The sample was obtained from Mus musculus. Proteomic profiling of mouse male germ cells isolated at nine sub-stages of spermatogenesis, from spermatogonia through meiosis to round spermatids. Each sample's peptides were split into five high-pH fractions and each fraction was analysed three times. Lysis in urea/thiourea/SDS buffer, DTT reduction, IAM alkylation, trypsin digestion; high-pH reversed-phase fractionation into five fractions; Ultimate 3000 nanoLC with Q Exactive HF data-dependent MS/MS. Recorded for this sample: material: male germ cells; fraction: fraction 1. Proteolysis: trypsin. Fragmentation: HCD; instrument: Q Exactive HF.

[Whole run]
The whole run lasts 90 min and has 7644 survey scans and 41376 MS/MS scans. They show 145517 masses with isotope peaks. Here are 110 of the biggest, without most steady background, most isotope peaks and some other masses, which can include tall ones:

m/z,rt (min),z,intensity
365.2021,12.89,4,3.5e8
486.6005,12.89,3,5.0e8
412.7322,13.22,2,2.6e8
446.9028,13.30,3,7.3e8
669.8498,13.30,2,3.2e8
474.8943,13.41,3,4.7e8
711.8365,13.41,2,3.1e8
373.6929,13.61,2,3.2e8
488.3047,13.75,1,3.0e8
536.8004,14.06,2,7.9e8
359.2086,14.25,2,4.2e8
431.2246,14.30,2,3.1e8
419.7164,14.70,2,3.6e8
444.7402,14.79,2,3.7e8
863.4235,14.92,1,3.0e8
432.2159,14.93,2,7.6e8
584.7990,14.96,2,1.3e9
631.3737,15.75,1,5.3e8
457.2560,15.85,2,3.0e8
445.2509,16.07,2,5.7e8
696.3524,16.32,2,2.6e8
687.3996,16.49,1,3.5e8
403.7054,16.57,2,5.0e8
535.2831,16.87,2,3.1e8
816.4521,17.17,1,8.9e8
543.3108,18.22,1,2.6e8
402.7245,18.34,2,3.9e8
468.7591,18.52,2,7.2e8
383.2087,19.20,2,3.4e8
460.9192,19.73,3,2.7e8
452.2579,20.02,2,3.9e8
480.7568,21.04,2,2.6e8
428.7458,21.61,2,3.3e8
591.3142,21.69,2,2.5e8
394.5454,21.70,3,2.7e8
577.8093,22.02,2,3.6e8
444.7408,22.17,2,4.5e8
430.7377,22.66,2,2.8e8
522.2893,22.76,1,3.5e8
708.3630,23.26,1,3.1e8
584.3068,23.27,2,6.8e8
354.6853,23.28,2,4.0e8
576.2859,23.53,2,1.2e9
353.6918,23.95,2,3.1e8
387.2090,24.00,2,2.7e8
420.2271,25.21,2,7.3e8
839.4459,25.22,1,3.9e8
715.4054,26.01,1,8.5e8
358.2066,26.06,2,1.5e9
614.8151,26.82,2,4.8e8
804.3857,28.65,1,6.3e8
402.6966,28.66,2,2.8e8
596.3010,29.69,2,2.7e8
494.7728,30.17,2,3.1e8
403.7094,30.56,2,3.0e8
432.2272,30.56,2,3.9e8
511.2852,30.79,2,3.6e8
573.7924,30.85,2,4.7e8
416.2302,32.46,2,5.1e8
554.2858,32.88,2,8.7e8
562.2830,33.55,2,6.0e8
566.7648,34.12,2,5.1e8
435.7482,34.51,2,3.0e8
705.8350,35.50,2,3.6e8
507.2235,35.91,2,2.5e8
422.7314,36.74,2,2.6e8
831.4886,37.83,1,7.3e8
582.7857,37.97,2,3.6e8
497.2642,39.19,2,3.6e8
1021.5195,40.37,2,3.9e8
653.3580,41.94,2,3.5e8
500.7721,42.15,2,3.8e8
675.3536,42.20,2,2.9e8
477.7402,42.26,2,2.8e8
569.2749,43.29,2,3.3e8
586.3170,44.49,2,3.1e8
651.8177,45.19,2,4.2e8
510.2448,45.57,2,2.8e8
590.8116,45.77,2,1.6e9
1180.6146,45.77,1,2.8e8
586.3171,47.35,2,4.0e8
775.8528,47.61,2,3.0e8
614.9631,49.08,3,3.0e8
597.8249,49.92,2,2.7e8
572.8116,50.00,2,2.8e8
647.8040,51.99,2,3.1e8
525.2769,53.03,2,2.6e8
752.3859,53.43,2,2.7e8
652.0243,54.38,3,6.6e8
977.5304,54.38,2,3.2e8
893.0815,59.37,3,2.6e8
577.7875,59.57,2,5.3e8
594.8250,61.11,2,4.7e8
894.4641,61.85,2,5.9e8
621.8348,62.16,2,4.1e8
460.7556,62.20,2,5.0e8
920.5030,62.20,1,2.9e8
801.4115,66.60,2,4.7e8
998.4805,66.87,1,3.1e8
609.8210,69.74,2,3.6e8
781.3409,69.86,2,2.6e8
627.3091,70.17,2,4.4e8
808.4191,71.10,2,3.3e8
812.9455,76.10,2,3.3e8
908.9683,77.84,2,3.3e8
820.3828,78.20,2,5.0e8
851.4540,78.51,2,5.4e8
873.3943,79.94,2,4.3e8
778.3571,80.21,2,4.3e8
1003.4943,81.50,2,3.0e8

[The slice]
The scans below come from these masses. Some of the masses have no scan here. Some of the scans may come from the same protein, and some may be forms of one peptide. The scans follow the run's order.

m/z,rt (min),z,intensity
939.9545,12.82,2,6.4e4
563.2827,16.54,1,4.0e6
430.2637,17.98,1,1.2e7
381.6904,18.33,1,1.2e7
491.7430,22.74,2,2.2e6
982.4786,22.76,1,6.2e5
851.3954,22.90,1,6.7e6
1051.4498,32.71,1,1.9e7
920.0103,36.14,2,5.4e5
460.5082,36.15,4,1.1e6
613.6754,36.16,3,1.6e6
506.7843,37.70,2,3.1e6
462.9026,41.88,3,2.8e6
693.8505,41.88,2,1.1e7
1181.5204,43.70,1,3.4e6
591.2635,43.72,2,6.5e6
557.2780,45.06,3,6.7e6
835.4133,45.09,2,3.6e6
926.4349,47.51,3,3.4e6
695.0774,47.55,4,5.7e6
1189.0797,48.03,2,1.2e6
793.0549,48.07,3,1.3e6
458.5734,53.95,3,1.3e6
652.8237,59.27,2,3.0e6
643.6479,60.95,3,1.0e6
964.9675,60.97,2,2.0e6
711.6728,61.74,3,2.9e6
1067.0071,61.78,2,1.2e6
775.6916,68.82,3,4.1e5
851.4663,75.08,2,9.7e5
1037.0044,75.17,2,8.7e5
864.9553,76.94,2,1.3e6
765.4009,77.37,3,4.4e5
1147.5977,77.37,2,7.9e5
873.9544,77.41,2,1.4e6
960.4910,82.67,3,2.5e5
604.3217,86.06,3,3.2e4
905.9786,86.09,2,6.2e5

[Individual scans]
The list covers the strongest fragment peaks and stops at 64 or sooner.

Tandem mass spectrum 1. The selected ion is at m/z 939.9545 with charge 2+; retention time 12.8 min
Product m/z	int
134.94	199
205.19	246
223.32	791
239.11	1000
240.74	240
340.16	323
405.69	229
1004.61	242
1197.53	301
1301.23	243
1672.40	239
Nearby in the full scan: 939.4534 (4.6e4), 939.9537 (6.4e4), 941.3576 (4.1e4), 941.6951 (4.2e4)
Ion assignments: 1197.53: y12 | 239.11: b2 | 340.16: b3
Match: THTVNKPTVGSQHGDGDK at M+1, 0.60; none of these, 0.40
Protein: Cordon-bleu protein-like 1 (Cobll1, Q3UMF0), if the peptide is right

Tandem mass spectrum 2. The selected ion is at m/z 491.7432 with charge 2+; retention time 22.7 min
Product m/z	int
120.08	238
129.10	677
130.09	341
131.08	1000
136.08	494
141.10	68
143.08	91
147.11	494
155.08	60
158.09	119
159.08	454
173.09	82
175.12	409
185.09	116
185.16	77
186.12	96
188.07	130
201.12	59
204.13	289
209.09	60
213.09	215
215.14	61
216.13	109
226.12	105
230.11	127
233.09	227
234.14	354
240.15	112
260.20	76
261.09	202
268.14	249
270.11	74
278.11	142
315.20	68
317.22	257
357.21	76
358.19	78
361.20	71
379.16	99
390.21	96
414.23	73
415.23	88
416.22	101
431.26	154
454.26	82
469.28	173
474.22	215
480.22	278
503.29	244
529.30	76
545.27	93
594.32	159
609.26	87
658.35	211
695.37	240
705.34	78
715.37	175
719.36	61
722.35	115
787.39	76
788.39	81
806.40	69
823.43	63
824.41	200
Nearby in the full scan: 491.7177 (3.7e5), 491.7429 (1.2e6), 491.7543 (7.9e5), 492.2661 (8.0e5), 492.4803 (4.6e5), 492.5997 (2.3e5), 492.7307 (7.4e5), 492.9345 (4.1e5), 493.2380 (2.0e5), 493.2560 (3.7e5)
Ion assignments: 147.11: y1 | 204.13: y2 | 317.22: y3 | 431.26: y4 | 216.13: y4^2+ | 594.32: y5 | 695.37: y6 | 824.41: y7 | 159.08: b2 | 129.10: y1-H2O | 130.09: y1-NH3 | 186.12: y2-H2O | 414.23: y4-NH3 | 806.40: y7-H2O | 270.11: b3-H2O | 131.08: a2 | 379.16: int TYN | 136.08: imm. Y
Match: SAETYNLGK, 0.99
Protein: Endonuclease 8-like 2 (Neil2, Q6R2P8)

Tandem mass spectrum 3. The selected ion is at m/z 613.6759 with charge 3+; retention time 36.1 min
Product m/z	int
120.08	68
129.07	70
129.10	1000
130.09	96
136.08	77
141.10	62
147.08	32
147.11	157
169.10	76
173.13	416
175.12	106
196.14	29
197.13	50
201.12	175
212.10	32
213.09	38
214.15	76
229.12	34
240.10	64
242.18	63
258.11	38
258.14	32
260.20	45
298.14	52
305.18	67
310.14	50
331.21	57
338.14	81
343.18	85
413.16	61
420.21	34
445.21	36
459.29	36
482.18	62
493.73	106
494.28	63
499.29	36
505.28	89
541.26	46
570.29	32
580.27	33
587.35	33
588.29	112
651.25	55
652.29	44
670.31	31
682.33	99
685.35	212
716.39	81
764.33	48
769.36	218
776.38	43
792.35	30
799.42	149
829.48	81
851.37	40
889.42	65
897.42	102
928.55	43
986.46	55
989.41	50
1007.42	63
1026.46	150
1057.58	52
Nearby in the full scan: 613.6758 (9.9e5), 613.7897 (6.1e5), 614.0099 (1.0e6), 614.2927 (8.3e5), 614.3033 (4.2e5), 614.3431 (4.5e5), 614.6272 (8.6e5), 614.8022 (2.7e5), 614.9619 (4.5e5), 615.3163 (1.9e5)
Ion assignments: 147.11: y1 | 260.20: y2 | 459.29: y4 | 587.35: y5 | 716.39: y6 | 829.48: y7 | 928.55: y8 | 1057.58: y9 | 799.42: y14^2+ | 242.18: b2 | 129.10: y1-H2O | 130.09: y1-NH3 | 197.13: b4-NH3^2+
Match: LKPAEDKEVLEQAQIK, 0.99
Protein: Solute carrier family 38 member 10 (Slc38a10, Q5I012)

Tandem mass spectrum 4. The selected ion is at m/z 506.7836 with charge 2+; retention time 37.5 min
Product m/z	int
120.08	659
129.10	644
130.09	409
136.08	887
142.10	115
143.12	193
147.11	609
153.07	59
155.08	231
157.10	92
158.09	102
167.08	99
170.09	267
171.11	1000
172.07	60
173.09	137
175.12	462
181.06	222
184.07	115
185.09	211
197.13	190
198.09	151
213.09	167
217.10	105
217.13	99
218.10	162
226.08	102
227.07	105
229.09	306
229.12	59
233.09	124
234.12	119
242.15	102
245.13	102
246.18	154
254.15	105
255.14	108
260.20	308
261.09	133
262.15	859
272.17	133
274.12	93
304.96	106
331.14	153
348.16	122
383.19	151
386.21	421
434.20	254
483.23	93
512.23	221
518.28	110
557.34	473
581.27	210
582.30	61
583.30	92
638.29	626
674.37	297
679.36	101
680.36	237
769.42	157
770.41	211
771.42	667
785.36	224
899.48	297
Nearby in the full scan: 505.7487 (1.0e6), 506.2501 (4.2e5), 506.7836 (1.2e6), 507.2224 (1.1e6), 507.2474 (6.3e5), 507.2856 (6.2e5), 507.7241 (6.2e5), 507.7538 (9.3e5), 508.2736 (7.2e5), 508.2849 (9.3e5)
Ion assignments: 147.11: y1 | 260.20: y2 | 518.28: y4 | 674.37: y6 | 771.42: y7 | 386.21: y7^2+ | 899.48: y9 | 171.11: b2 | 242.15: b3 | 129.10: y1-H2O | 130.09: y1-NH3 | 143.12: a2 | 254.15: int PGV | 383.19: int PGVE | 512.23: int PGVEE
Match: IGAPGVEEIK, 0.99
Protein: Serine/threonine-protein kinase 38 (Stk38, Q91VJ4)

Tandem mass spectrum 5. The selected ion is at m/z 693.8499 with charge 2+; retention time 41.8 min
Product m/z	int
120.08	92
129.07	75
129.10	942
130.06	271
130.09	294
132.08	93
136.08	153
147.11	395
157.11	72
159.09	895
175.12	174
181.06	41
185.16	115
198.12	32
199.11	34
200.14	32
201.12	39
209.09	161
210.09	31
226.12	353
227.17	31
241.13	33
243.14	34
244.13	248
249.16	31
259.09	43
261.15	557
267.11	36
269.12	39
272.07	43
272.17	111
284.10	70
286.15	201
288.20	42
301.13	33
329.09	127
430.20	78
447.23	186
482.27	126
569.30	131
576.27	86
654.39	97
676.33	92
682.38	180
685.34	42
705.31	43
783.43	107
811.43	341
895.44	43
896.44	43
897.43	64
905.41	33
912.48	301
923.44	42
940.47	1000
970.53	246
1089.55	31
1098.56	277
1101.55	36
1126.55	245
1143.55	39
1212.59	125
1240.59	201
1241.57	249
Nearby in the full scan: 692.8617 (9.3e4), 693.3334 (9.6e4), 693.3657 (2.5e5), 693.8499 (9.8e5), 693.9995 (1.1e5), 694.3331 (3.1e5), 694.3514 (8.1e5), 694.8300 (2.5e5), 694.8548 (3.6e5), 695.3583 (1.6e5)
Ion assignments: 147.11: y1 | 261.15: y2 | 447.23: y3 | 576.27: y4 | 705.31: y5 | 1101.55: y9 | 286.15: b2 | 482.27: b4 | 569.30: b5 | 682.38: b6 | 811.43: b7 | 940.47: b8 | 1126.55: b9 | 1240.59: b10 | 129.10: y1-H2O | 130.09: y1-NH3 | 244.13: y2-NH3 | 430.20: y3-NH3 | 1212.59: y10-H2O | 269.12: b2-NH3 | 923.44: b8-NH3 | 654.39: a6 | 783.43: a7 | 912.48: a8 | 1098.56: a9 | 685.34: parent-NH3^2+ | 201.12: int SL | 259.09: int EE | 301.13: int WN | 159.09: imm. W
Match: REPVSLEEWNK, 0.99
Protein: TBC1 domain family member 15 (Tbc1d15, Q9CXF4)

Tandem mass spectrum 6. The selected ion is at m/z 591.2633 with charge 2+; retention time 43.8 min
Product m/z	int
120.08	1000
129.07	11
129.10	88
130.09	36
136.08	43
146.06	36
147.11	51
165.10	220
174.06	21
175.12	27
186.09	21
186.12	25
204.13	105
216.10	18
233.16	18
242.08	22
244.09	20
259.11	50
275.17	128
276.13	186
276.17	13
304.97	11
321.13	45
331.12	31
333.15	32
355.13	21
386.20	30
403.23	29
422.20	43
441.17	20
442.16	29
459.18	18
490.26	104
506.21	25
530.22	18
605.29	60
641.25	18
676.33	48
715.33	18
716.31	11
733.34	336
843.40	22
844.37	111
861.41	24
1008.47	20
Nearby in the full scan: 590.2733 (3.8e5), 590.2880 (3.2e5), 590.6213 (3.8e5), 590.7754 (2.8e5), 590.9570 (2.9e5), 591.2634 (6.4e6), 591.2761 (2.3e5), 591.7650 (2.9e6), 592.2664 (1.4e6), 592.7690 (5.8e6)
Ion assignments: 147.11: y1 | 204.13: y2 | 275.17: y3 | 403.23: y4 | 490.26: y5 | 605.29: y6 | 676.33: y7 | 733.34: y8 | 861.41: y9 | 1008.47: y10 | 174.06: b1 | 321.13: b2 | 506.21: b4 | 129.10: y1-H2O | 130.09: y1-NH3 | 186.12: y2-H2O | 386.20: y4-NH3 | 715.33: y8-H2O | 716.31: y8-NH3 | 843.40: y9-H2O | 844.37: y9-NH3 | 422.20: y9-H2O^2+ | 146.06: a1 | 129.07: int GA | 186.09: int QG | 216.10: int SQ | 244.09: int GAD | 276.13: int FQ | 331.12: int DSQ | 333.15: int FQG | 120.08: imm. F
Match: [+42.0106]-MFQGADSQAGK, 0.99
Protein: Jupiter microtubule associated homolog 2 (Jpt2, Q6PGH2)

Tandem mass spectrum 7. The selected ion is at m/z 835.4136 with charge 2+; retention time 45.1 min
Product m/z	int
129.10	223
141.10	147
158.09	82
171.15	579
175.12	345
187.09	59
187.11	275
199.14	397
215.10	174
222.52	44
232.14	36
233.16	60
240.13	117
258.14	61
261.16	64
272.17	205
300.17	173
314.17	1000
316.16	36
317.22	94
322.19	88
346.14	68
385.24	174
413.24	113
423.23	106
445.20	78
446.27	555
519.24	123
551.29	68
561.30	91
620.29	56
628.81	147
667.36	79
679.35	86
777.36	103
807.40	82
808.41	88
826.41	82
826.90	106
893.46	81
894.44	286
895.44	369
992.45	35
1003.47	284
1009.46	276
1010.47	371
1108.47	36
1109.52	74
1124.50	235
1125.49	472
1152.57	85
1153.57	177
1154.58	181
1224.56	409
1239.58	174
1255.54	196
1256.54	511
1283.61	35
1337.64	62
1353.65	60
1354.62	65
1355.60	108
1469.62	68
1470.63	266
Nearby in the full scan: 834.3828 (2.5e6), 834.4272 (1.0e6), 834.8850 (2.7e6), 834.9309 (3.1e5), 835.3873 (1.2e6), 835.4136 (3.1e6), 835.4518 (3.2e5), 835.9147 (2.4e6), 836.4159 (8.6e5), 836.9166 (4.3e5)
Ion assignments: 175.12: y1 | 232.14: y2 | 446.27: y4 | 561.30: y5 | 777.36: y7 | 1003.47: y9 | 628.81: y11^2+ | 300.17: b2 | 667.36: b5 | 893.46: b7 | 1109.52: b9 | 1224.56: b10 | 1337.64: b11 | 158.09: y1-NH3 | 316.16: y3-NH3 | 1239.58: y11-NH3 | 620.29: y11-NH3^2+ | 1353.65: y12-NH3 | 272.17: a2 | 826.41: parent-H2O^2+ | 826.90: parent-NH3^2+
Match: LWNPRPESEDLTGR, 0.99
Protein: WD and tetratricopeptide repeats protein 1 (Wdtc1, Q80ZK9)

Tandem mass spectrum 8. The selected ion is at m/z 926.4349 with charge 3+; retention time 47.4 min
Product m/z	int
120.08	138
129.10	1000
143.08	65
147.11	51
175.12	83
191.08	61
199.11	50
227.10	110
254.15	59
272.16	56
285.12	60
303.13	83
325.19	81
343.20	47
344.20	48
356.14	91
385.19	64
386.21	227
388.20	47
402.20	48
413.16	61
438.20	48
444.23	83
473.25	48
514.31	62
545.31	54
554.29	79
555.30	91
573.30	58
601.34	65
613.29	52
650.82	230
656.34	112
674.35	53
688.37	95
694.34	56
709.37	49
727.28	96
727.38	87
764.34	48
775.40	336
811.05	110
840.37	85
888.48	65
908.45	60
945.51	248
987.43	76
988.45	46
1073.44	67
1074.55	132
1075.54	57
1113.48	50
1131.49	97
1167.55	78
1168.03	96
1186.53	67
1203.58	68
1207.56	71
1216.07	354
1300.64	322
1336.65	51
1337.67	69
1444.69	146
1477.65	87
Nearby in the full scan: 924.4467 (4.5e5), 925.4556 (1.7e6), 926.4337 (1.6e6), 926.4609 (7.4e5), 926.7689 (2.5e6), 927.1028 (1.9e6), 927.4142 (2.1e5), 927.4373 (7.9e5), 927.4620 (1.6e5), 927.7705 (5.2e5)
Ion assignments: 175.12: y1 | 386.21: y3 | 514.31: y4 | 601.34: y5 | 688.37: y6 | 775.40: y7 | 388.20: y7^2+ | 888.48: y8 | 945.51: y9 | 1074.55: y10 | 1203.58: y11 | 1300.64: y12 | 650.82: y12^2+ | 694.34: y13^2+ | 1444.69: y14 | 1167.55: y23^2+ | 1216.07: y24^2+ | 811.05: y24^3+ | 444.23: b4 | 1073.44: b11 | 1186.53: b12 | 1477.65: b15 | 1207.56: y24-NH3^2+ | 191.08: a2 | 199.11: int PE-CO | 227.10: int PE | 356.14: int PEE | 413.16: int PEEG | 120.08: imm. F
Match: SMKPPGGESSDLFGSPEEGISSSKPNR, 0.99
Protein: Jupiter microtubule associated homolog 2 (Jpt2, Q6PGH2)

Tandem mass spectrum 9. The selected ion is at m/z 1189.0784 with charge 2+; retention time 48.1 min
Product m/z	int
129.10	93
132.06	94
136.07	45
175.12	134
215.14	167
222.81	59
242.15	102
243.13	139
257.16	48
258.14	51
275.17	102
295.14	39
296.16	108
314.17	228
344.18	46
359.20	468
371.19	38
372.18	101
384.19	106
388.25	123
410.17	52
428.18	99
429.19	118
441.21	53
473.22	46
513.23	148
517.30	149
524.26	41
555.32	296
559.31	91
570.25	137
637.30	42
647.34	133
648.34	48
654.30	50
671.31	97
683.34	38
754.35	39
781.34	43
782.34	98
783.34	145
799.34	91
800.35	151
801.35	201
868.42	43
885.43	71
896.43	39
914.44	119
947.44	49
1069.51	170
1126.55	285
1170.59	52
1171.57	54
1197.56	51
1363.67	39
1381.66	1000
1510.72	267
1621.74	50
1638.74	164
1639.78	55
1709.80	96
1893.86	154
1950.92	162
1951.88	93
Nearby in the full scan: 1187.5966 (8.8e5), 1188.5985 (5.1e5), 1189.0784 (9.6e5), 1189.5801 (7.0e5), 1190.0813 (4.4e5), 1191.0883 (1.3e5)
Ion assignments: 175.12: y1 | 359.20: y3 | 555.32: y5 | 885.43: y9 | 1069.51: y11 | 1126.55: y12 | 1197.56: y13 | 1381.66: y15 | 1510.72: y16 | 1638.74: y17 | 1709.80: y18 | 1893.86: y20 | 947.44: y20^2+ | 1950.92: y21 | 243.13: b2 | 314.17: b3 | 868.42: y9-NH3 | 1363.67: y15-H2O | 1621.74: y17-NH3 | 296.16: b3-H2O | 215.14: a2 | 242.15: int ALG | 384.19: int PSAQ | 513.23: int PSAQE
Match: ELALGPSAQEPSAGPSGSGEPVPSR, 0.99
Protein: Endonuclease 8-like 2 (Neil2, Q6R2P8)

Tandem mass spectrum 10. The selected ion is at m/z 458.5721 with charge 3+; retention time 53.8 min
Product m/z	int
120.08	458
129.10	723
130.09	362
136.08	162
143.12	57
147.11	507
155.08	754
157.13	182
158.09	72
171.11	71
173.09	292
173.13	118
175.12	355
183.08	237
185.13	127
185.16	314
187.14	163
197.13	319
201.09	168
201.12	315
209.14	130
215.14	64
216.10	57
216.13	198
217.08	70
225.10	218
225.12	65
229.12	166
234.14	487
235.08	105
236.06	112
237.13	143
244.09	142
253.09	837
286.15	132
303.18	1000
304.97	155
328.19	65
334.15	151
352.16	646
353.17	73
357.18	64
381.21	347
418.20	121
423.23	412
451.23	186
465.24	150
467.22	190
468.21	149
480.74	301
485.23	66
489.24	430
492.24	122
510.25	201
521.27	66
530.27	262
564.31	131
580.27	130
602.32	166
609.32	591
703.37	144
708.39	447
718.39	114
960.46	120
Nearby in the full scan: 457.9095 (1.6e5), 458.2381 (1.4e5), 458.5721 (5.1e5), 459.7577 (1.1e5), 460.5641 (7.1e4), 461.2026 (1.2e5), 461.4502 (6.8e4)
Ion assignments: 147.11: y1 | 234.14: y2 | 381.21: y3 | 510.25: y4 | 609.32: y5 | 708.39: y6 | 423.23: y7^2+ | 960.46: y8 | 480.74: y8^2+ | 530.27: y9^2+ | 201.09: b2 | 129.10: y1-H2O | 130.09: y1-NH3 | 216.13: y2-H2O | 492.24: y4-H2O | 521.27: y9-H2O^2+ | 183.08: b2-H2O | 173.09: a2 | 328.19: int LVD | 352.16: int VDH | 451.23: int VDHV | 465.24: int LVDH | 120.08: imm. F
Match: EALVDHVVEFSK at M+1, 0.99
Protein: Endonuclease 8-like 2 (Neil2, Q6R2P8)

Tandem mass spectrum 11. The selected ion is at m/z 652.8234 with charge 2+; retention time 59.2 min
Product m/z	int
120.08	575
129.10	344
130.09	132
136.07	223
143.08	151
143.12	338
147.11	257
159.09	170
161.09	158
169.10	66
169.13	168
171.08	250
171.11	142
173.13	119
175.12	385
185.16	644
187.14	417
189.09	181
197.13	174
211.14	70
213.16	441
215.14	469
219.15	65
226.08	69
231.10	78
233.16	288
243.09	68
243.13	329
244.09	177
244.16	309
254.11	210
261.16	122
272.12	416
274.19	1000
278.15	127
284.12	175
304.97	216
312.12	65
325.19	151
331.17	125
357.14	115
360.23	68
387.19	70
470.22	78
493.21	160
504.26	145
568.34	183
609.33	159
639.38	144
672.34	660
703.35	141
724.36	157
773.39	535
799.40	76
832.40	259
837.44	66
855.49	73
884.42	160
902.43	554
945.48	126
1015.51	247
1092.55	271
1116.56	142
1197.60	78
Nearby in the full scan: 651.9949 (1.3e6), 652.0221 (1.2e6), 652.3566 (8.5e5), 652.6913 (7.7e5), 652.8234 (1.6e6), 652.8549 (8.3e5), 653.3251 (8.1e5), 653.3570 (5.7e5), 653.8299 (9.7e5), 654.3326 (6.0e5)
Ion assignments: 175.12: y1 | 274.19: y2 | 672.34: y5 | 773.39: y6 | 902.43: y7 | 1015.51: y8 | 1116.56: y9 | 189.09: b2 | 884.42: y7-H2O | 171.08: b2-H2O | 272.12: b3-H2O | 161.09: a2 | 159.09: imm. W
Match: TSTLETPWDVR, 0.99
Protein: Serum response factor-binding protein 1 (Srfbp1, Q9CZ91)

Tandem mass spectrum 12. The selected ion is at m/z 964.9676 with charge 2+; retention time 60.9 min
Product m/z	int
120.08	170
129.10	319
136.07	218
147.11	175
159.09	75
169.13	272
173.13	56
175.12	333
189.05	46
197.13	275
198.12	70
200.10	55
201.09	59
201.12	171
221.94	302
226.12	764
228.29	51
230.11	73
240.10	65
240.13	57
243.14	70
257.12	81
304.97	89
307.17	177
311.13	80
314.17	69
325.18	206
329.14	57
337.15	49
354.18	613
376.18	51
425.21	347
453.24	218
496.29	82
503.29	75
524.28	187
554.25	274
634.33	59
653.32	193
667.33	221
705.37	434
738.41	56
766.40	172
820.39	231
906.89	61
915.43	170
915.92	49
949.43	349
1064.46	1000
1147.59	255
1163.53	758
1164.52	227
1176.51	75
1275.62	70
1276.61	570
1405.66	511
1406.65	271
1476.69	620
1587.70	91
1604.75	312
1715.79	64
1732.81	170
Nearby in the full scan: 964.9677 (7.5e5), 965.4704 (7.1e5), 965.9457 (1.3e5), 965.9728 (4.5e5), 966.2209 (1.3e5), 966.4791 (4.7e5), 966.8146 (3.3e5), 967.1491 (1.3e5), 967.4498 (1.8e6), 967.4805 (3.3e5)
Ion assignments: 175.12: y1 | 503.29: y4 | 634.33: y5 | 705.37: y6 | 820.39: y7 | 949.43: y8 | 1064.46: y9 | 1163.53: y10 | 1276.61: y11 | 1405.66: y12 | 1476.69: y13 | 1604.75: y14 | 1732.81: y15 | 915.43: y16^2+ | 197.13: b2 | 325.18: b3 | 453.24: b4 | 524.28: b5 | 653.32: b6 | 766.40: b7 | 1587.70: y14-NH3 | 1715.79: y15-NH3 | 307.17: b3-H2O | 169.13: a2 | 496.29: a5 | 738.41: a7 | 198.12: int PQ-CO | 200.10: int QA | 201.09: int AE | 226.12: int PQ | 257.12: int QQ | 311.13: int QAE-H2O | 314.17: int AEL | 329.14: int QAE | 354.18: int PQQ | 554.25: int PQQAE | 667.33: int PQQAEL
Match: VPQQAELVDEDAMSQIR, 0.99
Protein: Katanin p80 WD40 repeat-containing subunit B1 (Katnb1, Q8BG40)

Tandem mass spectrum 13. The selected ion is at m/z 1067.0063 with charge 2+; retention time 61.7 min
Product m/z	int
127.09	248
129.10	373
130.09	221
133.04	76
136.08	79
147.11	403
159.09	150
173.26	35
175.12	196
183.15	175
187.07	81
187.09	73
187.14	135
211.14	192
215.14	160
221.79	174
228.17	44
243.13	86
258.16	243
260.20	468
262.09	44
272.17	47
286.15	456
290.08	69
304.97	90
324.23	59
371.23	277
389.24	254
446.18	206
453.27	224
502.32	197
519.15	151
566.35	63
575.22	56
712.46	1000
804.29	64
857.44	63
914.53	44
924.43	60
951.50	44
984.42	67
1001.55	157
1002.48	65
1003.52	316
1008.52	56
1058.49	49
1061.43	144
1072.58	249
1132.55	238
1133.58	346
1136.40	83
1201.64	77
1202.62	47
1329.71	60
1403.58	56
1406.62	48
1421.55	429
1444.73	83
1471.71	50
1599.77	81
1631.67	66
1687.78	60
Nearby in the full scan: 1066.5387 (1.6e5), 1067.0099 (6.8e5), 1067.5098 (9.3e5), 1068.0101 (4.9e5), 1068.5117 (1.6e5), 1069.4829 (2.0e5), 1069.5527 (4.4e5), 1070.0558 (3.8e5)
Ion assignments: 147.11: y1 | 260.20: y2 | 389.24: y3 | 502.32: y4 | 712.46: y6 | 914.53: y8 | 1001.55: y9 | 1072.58: y10 | 1201.64: y11 | 1329.71: y12 | 1444.73: y13 | 924.43: y16^2+ | 286.15: b2 | 446.18: b3 | 575.22: b4 | 804.29: b6 | 1061.43: b8 | 1421.55: b12 | 1631.67: b14 | 129.10: y1-H2O | 130.09: y1-NH3 | 371.23: y3-H2O | 1403.58: b12-H2O | 258.16: a2 | 1058.49: parent-NH3^2+ | 183.15: int PL-CO | 211.14: int PL | 215.14: int LE-CO | 243.13: int LE | 262.09: int C[+57.0215]E-CO | 290.08: int C[+57.0215]E | 324.23: int PLL | 453.27: int PLLE | 519.15: int C[+57.0215]END | 566.35: int PLLEL | 133.04: imm. C(cam) | 159.09: imm. W
Match: VWC[+57.0215]ENDKEASSDPLLELK, 0.99
Protein: WD repeat-containing protein 74 (Wdr74, Q8VCG3)

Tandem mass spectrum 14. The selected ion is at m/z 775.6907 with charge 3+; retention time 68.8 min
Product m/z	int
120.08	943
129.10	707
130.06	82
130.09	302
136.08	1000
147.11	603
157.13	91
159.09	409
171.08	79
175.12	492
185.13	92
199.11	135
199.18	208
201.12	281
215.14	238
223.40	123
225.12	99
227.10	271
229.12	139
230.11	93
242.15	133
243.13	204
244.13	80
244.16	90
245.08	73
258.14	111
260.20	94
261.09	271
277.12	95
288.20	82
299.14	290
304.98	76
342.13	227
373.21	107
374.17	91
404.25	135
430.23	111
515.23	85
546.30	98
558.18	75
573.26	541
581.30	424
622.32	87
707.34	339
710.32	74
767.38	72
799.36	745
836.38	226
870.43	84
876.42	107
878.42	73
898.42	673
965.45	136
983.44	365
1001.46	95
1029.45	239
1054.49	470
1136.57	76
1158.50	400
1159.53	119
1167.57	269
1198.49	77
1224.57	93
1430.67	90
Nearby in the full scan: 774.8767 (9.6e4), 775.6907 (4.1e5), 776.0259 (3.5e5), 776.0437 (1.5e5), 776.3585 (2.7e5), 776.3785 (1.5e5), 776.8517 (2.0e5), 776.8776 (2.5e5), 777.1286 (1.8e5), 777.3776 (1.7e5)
Ion assignments: 147.11: y1 | 404.25: y3 | 707.34: y6 | 836.38: y7 | 983.44: y8 | 1054.49: y9 | 1167.57: y10 | 573.26: b5 | 799.36: b7 | 898.42: b8 | 1029.45: b9 | 515.23: b9^2+ | 1158.50: b10 | 129.10: y1-H2O | 130.09: y1-NH3 | 258.14: y2-H2O | 130.06: y2-NH3^2+ | 870.43: a8 | 157.13: int LA-CO | 185.13: int LA | 199.11: int PE-CO | 201.12: int EV-CO | 215.14: int EL-CO | 225.12: int EL-H2O | 227.10: int PE | 229.12: int EV | 243.13: int EL | 244.13: int DK | 245.08: int ED | 261.09: int ME | 277.12: int FE | 342.13: int EDP | 374.17: int MEL | 120.08: imm. F
Match: RATEDPEVMELAFEGMDKEK, 0.99
Protein: Nucleolar protein 6 (Nol6, Q8R5K4)

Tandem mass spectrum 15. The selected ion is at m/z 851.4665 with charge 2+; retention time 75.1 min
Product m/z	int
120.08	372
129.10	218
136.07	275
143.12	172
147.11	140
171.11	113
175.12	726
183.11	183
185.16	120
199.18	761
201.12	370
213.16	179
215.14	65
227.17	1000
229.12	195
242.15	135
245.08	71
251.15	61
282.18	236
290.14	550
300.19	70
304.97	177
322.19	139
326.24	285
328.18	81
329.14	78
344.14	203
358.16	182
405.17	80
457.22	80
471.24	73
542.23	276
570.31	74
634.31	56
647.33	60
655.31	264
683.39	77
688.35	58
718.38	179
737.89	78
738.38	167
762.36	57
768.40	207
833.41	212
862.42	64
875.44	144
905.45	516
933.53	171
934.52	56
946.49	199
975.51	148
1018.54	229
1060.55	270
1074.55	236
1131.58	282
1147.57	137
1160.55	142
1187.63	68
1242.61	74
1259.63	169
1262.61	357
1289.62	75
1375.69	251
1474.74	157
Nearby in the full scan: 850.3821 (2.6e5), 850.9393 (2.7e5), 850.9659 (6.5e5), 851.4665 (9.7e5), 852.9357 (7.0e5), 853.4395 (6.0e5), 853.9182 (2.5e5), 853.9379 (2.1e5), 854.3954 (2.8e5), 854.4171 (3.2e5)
Ion assignments: 175.12: y1 | 290.14: y2 | 405.17: y3 | 542.23: y4 | 655.31: y5 | 768.40: y6 | 905.45: y7 | 1018.54: y8 | 1147.57: y9 | 1262.61: y10 | 1375.69: y11 | 688.35: y11^2+ | 1474.74: y12 | 737.89: y12^2+ | 227.17: b2 | 326.24: b3 | 683.39: b6 | 933.53: b8 | 199.18: a2 | 185.16: int IV-CO | 201.12: int LD-CO | 213.16: int IV | 229.12: int LD | 245.08: int DE | 251.15: int IH | 328.18: int VLD | 358.16: int LDE | 457.22: int VLDE | 471.24: int LDEI
Match: LIVLDEIHLLHDDR at M+1, 0.99
Protein: U5 small nuclear ribonucleoprotein 200 kDa helicase (Snrnp200, Q6P4T2)

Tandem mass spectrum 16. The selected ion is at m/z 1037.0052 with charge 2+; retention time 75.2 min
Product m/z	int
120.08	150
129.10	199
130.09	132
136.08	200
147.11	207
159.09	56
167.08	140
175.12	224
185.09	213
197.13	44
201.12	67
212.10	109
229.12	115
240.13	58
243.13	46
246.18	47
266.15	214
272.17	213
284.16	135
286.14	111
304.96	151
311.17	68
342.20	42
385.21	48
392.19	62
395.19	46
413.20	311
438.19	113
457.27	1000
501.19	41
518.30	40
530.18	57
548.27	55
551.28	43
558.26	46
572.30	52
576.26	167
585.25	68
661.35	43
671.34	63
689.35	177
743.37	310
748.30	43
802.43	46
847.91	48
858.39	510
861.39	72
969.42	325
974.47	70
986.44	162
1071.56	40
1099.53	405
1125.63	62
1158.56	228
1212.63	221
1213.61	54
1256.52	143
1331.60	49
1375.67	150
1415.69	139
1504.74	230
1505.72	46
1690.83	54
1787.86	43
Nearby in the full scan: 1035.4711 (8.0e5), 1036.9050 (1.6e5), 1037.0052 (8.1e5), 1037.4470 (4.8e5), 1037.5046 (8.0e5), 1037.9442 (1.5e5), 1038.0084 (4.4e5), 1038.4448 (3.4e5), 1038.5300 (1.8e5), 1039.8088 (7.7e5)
Ion assignments: 147.11: y1 | 246.18: y2 | 457.27: y4 | 572.30: y5 | 743.37: y7 | 858.39: y8 | 986.44: y9 | 1099.53: y10 | 1212.63: y11 | 1375.67: y12 | 1504.74: y13 | 1690.83: y15 | 1787.86: y16 | 286.14: b3 | 861.39: b8 | 974.47: b9 | 129.10: y1-H2O | 130.09: y1-NH3 | 969.42: y9-NH3 | 551.28: b6-H2O | 167.08: int PS-H2O | 185.09: int PS | 201.12: int DI-CO | 212.10: int PN | 229.12: int DI | 266.15: int PSV-H2O | 284.16: int PSV | 311.17: int PNV | 413.20: int DIPS | 576.26: int PSVEY | 689.35: int PSVEYL | 136.08: imm. Y
Match: GDIPSVEYLLQN[+0.9840]GNDPNVK, 0.98
Protein: BRCA1-associated RING domain protein 1 (Bard1, O70445)

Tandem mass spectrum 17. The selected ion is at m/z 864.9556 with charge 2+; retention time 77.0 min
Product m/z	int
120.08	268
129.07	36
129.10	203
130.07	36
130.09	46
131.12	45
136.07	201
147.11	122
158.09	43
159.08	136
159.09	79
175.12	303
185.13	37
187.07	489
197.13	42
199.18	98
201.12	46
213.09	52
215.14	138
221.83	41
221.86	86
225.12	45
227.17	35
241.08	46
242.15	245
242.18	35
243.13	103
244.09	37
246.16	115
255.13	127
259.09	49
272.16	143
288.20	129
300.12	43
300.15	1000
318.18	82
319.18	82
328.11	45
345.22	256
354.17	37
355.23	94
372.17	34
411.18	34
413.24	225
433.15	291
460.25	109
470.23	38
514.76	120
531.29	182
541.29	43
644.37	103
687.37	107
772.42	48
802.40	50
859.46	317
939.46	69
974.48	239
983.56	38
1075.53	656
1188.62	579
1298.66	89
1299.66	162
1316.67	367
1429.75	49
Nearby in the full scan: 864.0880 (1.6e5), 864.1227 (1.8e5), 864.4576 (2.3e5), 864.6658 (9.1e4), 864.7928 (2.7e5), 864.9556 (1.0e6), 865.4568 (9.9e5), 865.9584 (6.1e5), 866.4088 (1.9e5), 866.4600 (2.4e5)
Ion assignments: 175.12: y1 | 246.16: y2 | 345.22: y3 | 460.25: y4 | 531.29: y5 | 644.37: y6 | 772.42: y7 | 859.46: y8 | 974.48: y9 | 1075.53: y10 | 1188.62: y11 | 1316.67: y12 | 1429.75: y13 | 187.07: b2 | 300.15: b3 | 413.24: b4 | 541.29: b5 | 158.09: y1-NH3 | 1298.66: y12-H2O | 1299.66: y12-NH3 | 939.46: b9-H2O | 159.08: a2 | 272.16: a3 | 185.13: int AL | 197.13: int LT-H2O | 199.18: int LL-CO | 215.14: int LT | 227.17: int LL | 242.15: int LQ | 355.23: int LLQ
Match: N[+0.9840]ALLQLTDSQIADVAR, 0.98
Protein: U5 small nuclear ribonucleoprotein 200 kDa helicase (Snrnp200, Q6P4T2)

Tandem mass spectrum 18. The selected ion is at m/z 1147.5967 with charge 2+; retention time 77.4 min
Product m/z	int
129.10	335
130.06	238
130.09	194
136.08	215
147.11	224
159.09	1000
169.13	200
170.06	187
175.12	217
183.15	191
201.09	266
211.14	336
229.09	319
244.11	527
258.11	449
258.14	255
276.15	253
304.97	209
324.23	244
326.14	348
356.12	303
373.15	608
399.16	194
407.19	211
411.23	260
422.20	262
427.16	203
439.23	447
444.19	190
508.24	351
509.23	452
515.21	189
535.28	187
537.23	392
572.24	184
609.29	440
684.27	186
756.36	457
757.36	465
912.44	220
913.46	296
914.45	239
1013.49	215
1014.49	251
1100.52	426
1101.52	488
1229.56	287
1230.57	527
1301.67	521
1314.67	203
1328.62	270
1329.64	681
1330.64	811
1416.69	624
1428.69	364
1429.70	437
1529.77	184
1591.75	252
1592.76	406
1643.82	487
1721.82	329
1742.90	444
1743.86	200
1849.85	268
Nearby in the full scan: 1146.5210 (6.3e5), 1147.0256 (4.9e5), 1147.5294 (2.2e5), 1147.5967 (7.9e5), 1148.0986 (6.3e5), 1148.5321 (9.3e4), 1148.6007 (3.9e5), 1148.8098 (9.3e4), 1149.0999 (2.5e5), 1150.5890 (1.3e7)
Ion assignments: 175.12: y1 | 1301.67: y12 | 1416.69: y13 | 1529.77: y14 | 1643.82: y15 | 229.09: b2 | 326.14: b3 | 439.23: b4 | 422.20: b4-NH3 | 535.28: b5-NH3 | 411.23: a4
Match: NNPLIVNLN[+0.9840]GELTAEEQVGIR, 0.90
Protein: Nucleolar protein 6 (Nol6, Q8R5K4)

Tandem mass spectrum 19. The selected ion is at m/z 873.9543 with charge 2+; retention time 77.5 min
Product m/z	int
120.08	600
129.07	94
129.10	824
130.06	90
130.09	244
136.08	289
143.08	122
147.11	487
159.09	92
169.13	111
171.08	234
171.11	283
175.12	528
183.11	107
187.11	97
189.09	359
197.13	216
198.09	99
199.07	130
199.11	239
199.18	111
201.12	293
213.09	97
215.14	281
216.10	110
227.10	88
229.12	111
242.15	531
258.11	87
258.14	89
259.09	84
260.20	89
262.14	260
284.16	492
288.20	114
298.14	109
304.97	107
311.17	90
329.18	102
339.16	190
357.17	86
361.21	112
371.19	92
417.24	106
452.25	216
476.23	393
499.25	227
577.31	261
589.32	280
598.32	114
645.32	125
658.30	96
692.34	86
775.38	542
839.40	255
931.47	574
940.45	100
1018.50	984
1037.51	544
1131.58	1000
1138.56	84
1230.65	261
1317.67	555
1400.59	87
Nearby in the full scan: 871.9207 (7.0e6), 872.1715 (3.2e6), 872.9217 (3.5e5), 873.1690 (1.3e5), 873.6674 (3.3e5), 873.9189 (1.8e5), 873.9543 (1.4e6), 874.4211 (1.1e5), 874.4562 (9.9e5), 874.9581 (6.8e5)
Ion assignments: 147.11: y1 | 262.14: y2 | 361.21: y3 | 476.23: y4 | 589.32: y5 | 775.38: y7 | 931.47: y9 | 1018.50: y10 | 1131.58: y11 | 1230.65: y12 | 1317.67: y13 | 189.09: b2 | 129.10: y1-H2O | 130.09: y1-NH3 | 171.08: b2-H2O | 284.16: b3-H2O | 499.25: b5-H2O | 598.32: b6-H2O | 183.11: int IS-H2O | 187.11: int SV | 197.13: int TL-H2O | 198.09: int QS-H2O | 201.12: int IS | 215.14: int TL | 216.10: int QS | 229.12: int LD | 242.15: int LQ | 258.14: int ISG | 311.17: int LQS-H2O | 329.18: int LQS
Match: STLQSVISGVGELDVDK, 0.99
Protein: Centrosomal protein of 41 kDa (Cep41, Q99NF3)

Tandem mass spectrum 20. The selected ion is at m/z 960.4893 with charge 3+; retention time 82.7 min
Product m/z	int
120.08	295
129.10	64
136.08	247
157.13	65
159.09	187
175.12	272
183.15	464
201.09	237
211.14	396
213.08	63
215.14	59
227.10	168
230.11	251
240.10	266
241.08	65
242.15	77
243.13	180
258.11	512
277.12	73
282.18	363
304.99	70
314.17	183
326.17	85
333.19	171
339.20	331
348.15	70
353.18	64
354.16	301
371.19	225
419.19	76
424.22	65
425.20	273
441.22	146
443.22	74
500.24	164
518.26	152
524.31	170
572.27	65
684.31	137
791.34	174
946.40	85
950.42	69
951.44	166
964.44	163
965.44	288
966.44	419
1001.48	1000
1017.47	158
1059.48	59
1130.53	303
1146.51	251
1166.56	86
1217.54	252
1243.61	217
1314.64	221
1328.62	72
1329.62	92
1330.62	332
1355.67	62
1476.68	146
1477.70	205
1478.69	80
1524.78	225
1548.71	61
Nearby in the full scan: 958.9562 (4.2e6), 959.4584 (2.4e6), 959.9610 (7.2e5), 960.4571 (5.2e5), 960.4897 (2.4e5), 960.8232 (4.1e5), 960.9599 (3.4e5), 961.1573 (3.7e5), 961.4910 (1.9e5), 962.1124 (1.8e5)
Ion assignments: 175.12: y1 | 791.34: y6 | 1001.48: y8 | 1130.53: y9 | 1243.61: y10 | 1314.64: y11 | 1524.78: y13 | 277.12: b2 | 348.15: b3 | 419.19: b4 | 518.26: b5 | 1017.47: b9 | 1355.67: b12 | 500.24: b5-H2O | 242.15: int AAV | 282.18: int PLA | 314.17: int ALE | 339.20: int PLQ | 353.18: int LQE-H2O | 371.19: int LQE | 524.31: int PLALE | 120.08: imm. F
Match: EFAAVLQEEPLQPLALEPLTEEEQR, 0.99
Protein: GRB10-interacting GYF protein 1 (Gigyf1, Q99MR1)

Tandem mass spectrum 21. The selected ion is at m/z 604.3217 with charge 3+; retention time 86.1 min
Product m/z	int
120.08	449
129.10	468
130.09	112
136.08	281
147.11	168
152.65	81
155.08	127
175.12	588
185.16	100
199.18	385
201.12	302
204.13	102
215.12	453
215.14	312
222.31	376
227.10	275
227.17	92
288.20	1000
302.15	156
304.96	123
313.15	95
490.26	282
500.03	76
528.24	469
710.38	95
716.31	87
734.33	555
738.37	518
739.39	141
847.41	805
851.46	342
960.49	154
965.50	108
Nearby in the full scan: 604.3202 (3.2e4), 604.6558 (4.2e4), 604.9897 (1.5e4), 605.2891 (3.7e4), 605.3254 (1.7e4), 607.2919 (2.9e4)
Ion assignments: 175.12: y1 | 288.20: y2 | 490.26: y4 | 734.33: y6 | 847.41: y7 | 960.49: y8 | 155.08: b2 | 302.15: b3 | 528.24: b5 | 738.37: b7 | 851.46: b8 | 710.38: a7 | 199.18: int LL-CO | 227.10: int PE | 227.17: int LL | 120.08: imm. F
Match: PGFPEPLLILEDSDLR, 0.99
Protein: Pleckstrin homology domain-containing family G member 2 (Plekhg2, Q6KAU7)

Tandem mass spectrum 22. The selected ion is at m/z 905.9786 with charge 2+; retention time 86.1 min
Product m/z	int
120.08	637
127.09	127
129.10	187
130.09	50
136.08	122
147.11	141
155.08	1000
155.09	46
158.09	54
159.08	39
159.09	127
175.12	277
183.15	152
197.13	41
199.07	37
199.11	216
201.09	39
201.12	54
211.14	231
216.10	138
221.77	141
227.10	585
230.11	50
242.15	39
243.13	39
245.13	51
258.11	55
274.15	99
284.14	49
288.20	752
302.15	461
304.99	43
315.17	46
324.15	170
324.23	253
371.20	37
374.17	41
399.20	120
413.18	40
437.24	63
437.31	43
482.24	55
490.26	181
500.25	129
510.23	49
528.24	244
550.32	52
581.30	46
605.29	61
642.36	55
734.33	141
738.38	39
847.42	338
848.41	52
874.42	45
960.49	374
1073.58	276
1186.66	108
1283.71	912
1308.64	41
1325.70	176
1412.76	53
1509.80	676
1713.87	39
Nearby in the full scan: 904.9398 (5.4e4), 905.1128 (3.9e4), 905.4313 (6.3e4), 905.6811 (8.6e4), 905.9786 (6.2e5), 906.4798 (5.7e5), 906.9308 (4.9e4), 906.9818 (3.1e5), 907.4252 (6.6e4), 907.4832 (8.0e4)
The same neutral mass as scan 21, at another charge and at about the same time. Recurring here: that scan's b3, b5, b7, y1, y2, y4, y6 and y8.
Ion assignments: 175.12: y1 | 288.20: y2 | 490.26: y4 | 605.29: y5 | 734.33: y6 | 960.49: y8 | 1073.58: y9 | 1186.66: y10 | 1283.71: y11 | 642.36: y11^2+ | 1412.76: y12 | 1509.80: y13 | 155.08: b2 | 302.15: b3 | 399.20: b4 | 528.24: b5 | 738.38: b7 | 158.09: y1-NH3 | 284.14: b3-H2O | 510.23: b5-H2O | 127.09: a2 | 274.15: a3 | 371.20: a4 | 500.25: a5 | 183.15: int PL-CO | 199.11: int PE-CO | 211.14: int PL | 227.10: int PE | 243.13: int LE | 245.13: int FP | 324.15: int PEP | 324.23: int PLL | 374.17: int FPE | 437.24: int PEPL | 437.31: int PLLI | 550.32: int PEPLL | 120.08: imm. F
Match: PGFPEPLLILEDSDLR, 0.99
Protein: Pleckstrin homology domain-containing family G member 2 (Plekhg2, Q6KAU7)

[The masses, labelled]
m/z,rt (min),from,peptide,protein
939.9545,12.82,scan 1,THTVNKPTVGSQHGDGDK at M+1 (uncertain),"Cobll1, if the peptide is right"
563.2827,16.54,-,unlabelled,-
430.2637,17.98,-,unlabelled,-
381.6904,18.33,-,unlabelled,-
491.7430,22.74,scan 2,SAETYNLGK,Neil2
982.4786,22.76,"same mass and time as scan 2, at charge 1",SAETYNLGK,Neil2
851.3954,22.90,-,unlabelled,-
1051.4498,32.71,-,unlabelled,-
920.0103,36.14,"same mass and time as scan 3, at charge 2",LKPAEDKEVLEQAQIK,Slc38a10
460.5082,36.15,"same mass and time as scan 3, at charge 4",LKPAEDKEVLEQAQIK,Slc38a10
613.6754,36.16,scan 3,LKPAEDKEVLEQAQIK,Slc38a10
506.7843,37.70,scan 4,IGAPGVEEIK,Stk38
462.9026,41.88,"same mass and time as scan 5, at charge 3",REPVSLEEWNK,Tbc1d15
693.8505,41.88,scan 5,REPVSLEEWNK,Tbc1d15
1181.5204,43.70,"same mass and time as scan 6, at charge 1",[+42.0106]-MFQGADSQAGK,Jpt2
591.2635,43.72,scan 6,[+42.0106]-MFQGADSQAGK,Jpt2
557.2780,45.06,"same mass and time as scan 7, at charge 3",LWNPRPESEDLTGR,Wdtc1
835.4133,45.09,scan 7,LWNPRPESEDLTGR,Wdtc1
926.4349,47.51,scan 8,SMKPPGGESSDLFGSPEEGISSSKPNR,Jpt2
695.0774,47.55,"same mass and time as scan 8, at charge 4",SMKPPGGESSDLFGSPEEGISSSKPNR,Jpt2
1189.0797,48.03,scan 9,ELALGPSAQEPSAGPSGSGEPVPSR,Neil2
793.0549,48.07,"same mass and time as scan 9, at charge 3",ELALGPSAQEPSAGPSGSGEPVPSR,Neil2
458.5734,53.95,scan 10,EALVDHVVEFSK at M+1,Neil2
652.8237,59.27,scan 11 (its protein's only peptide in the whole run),TSTLETPWDVR,Srfbp1 (rests on one peptide)
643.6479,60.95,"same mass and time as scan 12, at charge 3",VPQQAELVDEDAMSQIR,Katnb1
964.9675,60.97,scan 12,VPQQAELVDEDAMSQIR,Katnb1
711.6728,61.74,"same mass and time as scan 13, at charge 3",VWC[+57.0215]ENDKEASSDPLLELK,Wdr74
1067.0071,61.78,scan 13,VWC[+57.0215]ENDKEASSDPLLELK,Wdr74
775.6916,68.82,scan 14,RATEDPEVMELAFEGMDKEK,Nol6
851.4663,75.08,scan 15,LIVLDEIHLLHDDR at M+1,Snrnp200
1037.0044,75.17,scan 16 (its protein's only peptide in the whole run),GDIPSVEYLLQN[+0.9840]GNDPNVK,Bard1 (rests on one peptide)
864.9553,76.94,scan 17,N[+0.9840]ALLQLTDSQIADVAR,Snrnp200
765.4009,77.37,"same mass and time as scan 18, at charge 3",NNPLIVNLN[+0.9840]GELTAEEQVGIR,Nol6
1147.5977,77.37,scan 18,NNPLIVNLN[+0.9840]GELTAEEQVGIR,Nol6
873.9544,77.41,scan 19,STLQSVISGVGELDVDK,Cep41
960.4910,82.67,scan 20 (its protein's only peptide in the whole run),EFAAVLQEEPLQPLALEPLTEEEQR,Gigyf1 (rests on one peptide)
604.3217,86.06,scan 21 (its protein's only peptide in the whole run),PGFPEPLLILEDSDLR,Plekhg2 (rests on one peptide)
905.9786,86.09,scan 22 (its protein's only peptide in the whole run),PGFPEPLLILEDSDLR,Plekhg2 (rests on one peptide)

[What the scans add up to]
- Scans 2, 9 and 10: 3 peptides of Endonuclease 8-like 2 (Neil2, Q6R2P8). These scans cover residues 84-117 and 254-265 of its 329 residues.
- Scans 6 and 8: 2 peptides of Jupiter microtubule associated homolog 2 (Jpt2, Q6PGH2). These scans cover residues 1-11 and 16-42 of its 190 residues.
- Scans 14 and 18: 2 peptides of Nucleolar protein 6 (Nol6, Q8R5K4). These scans cover residues 23-42 and 920-940 of its 1152 residues.
- Scans 15 and 17: 2 peptides of U5 small nuclear ribonucleoprotein 200 kDa helicase (Snrnp200, Q6P4T2). These scans cover residues 611-624 and 1994-2009 of its 2136 residues.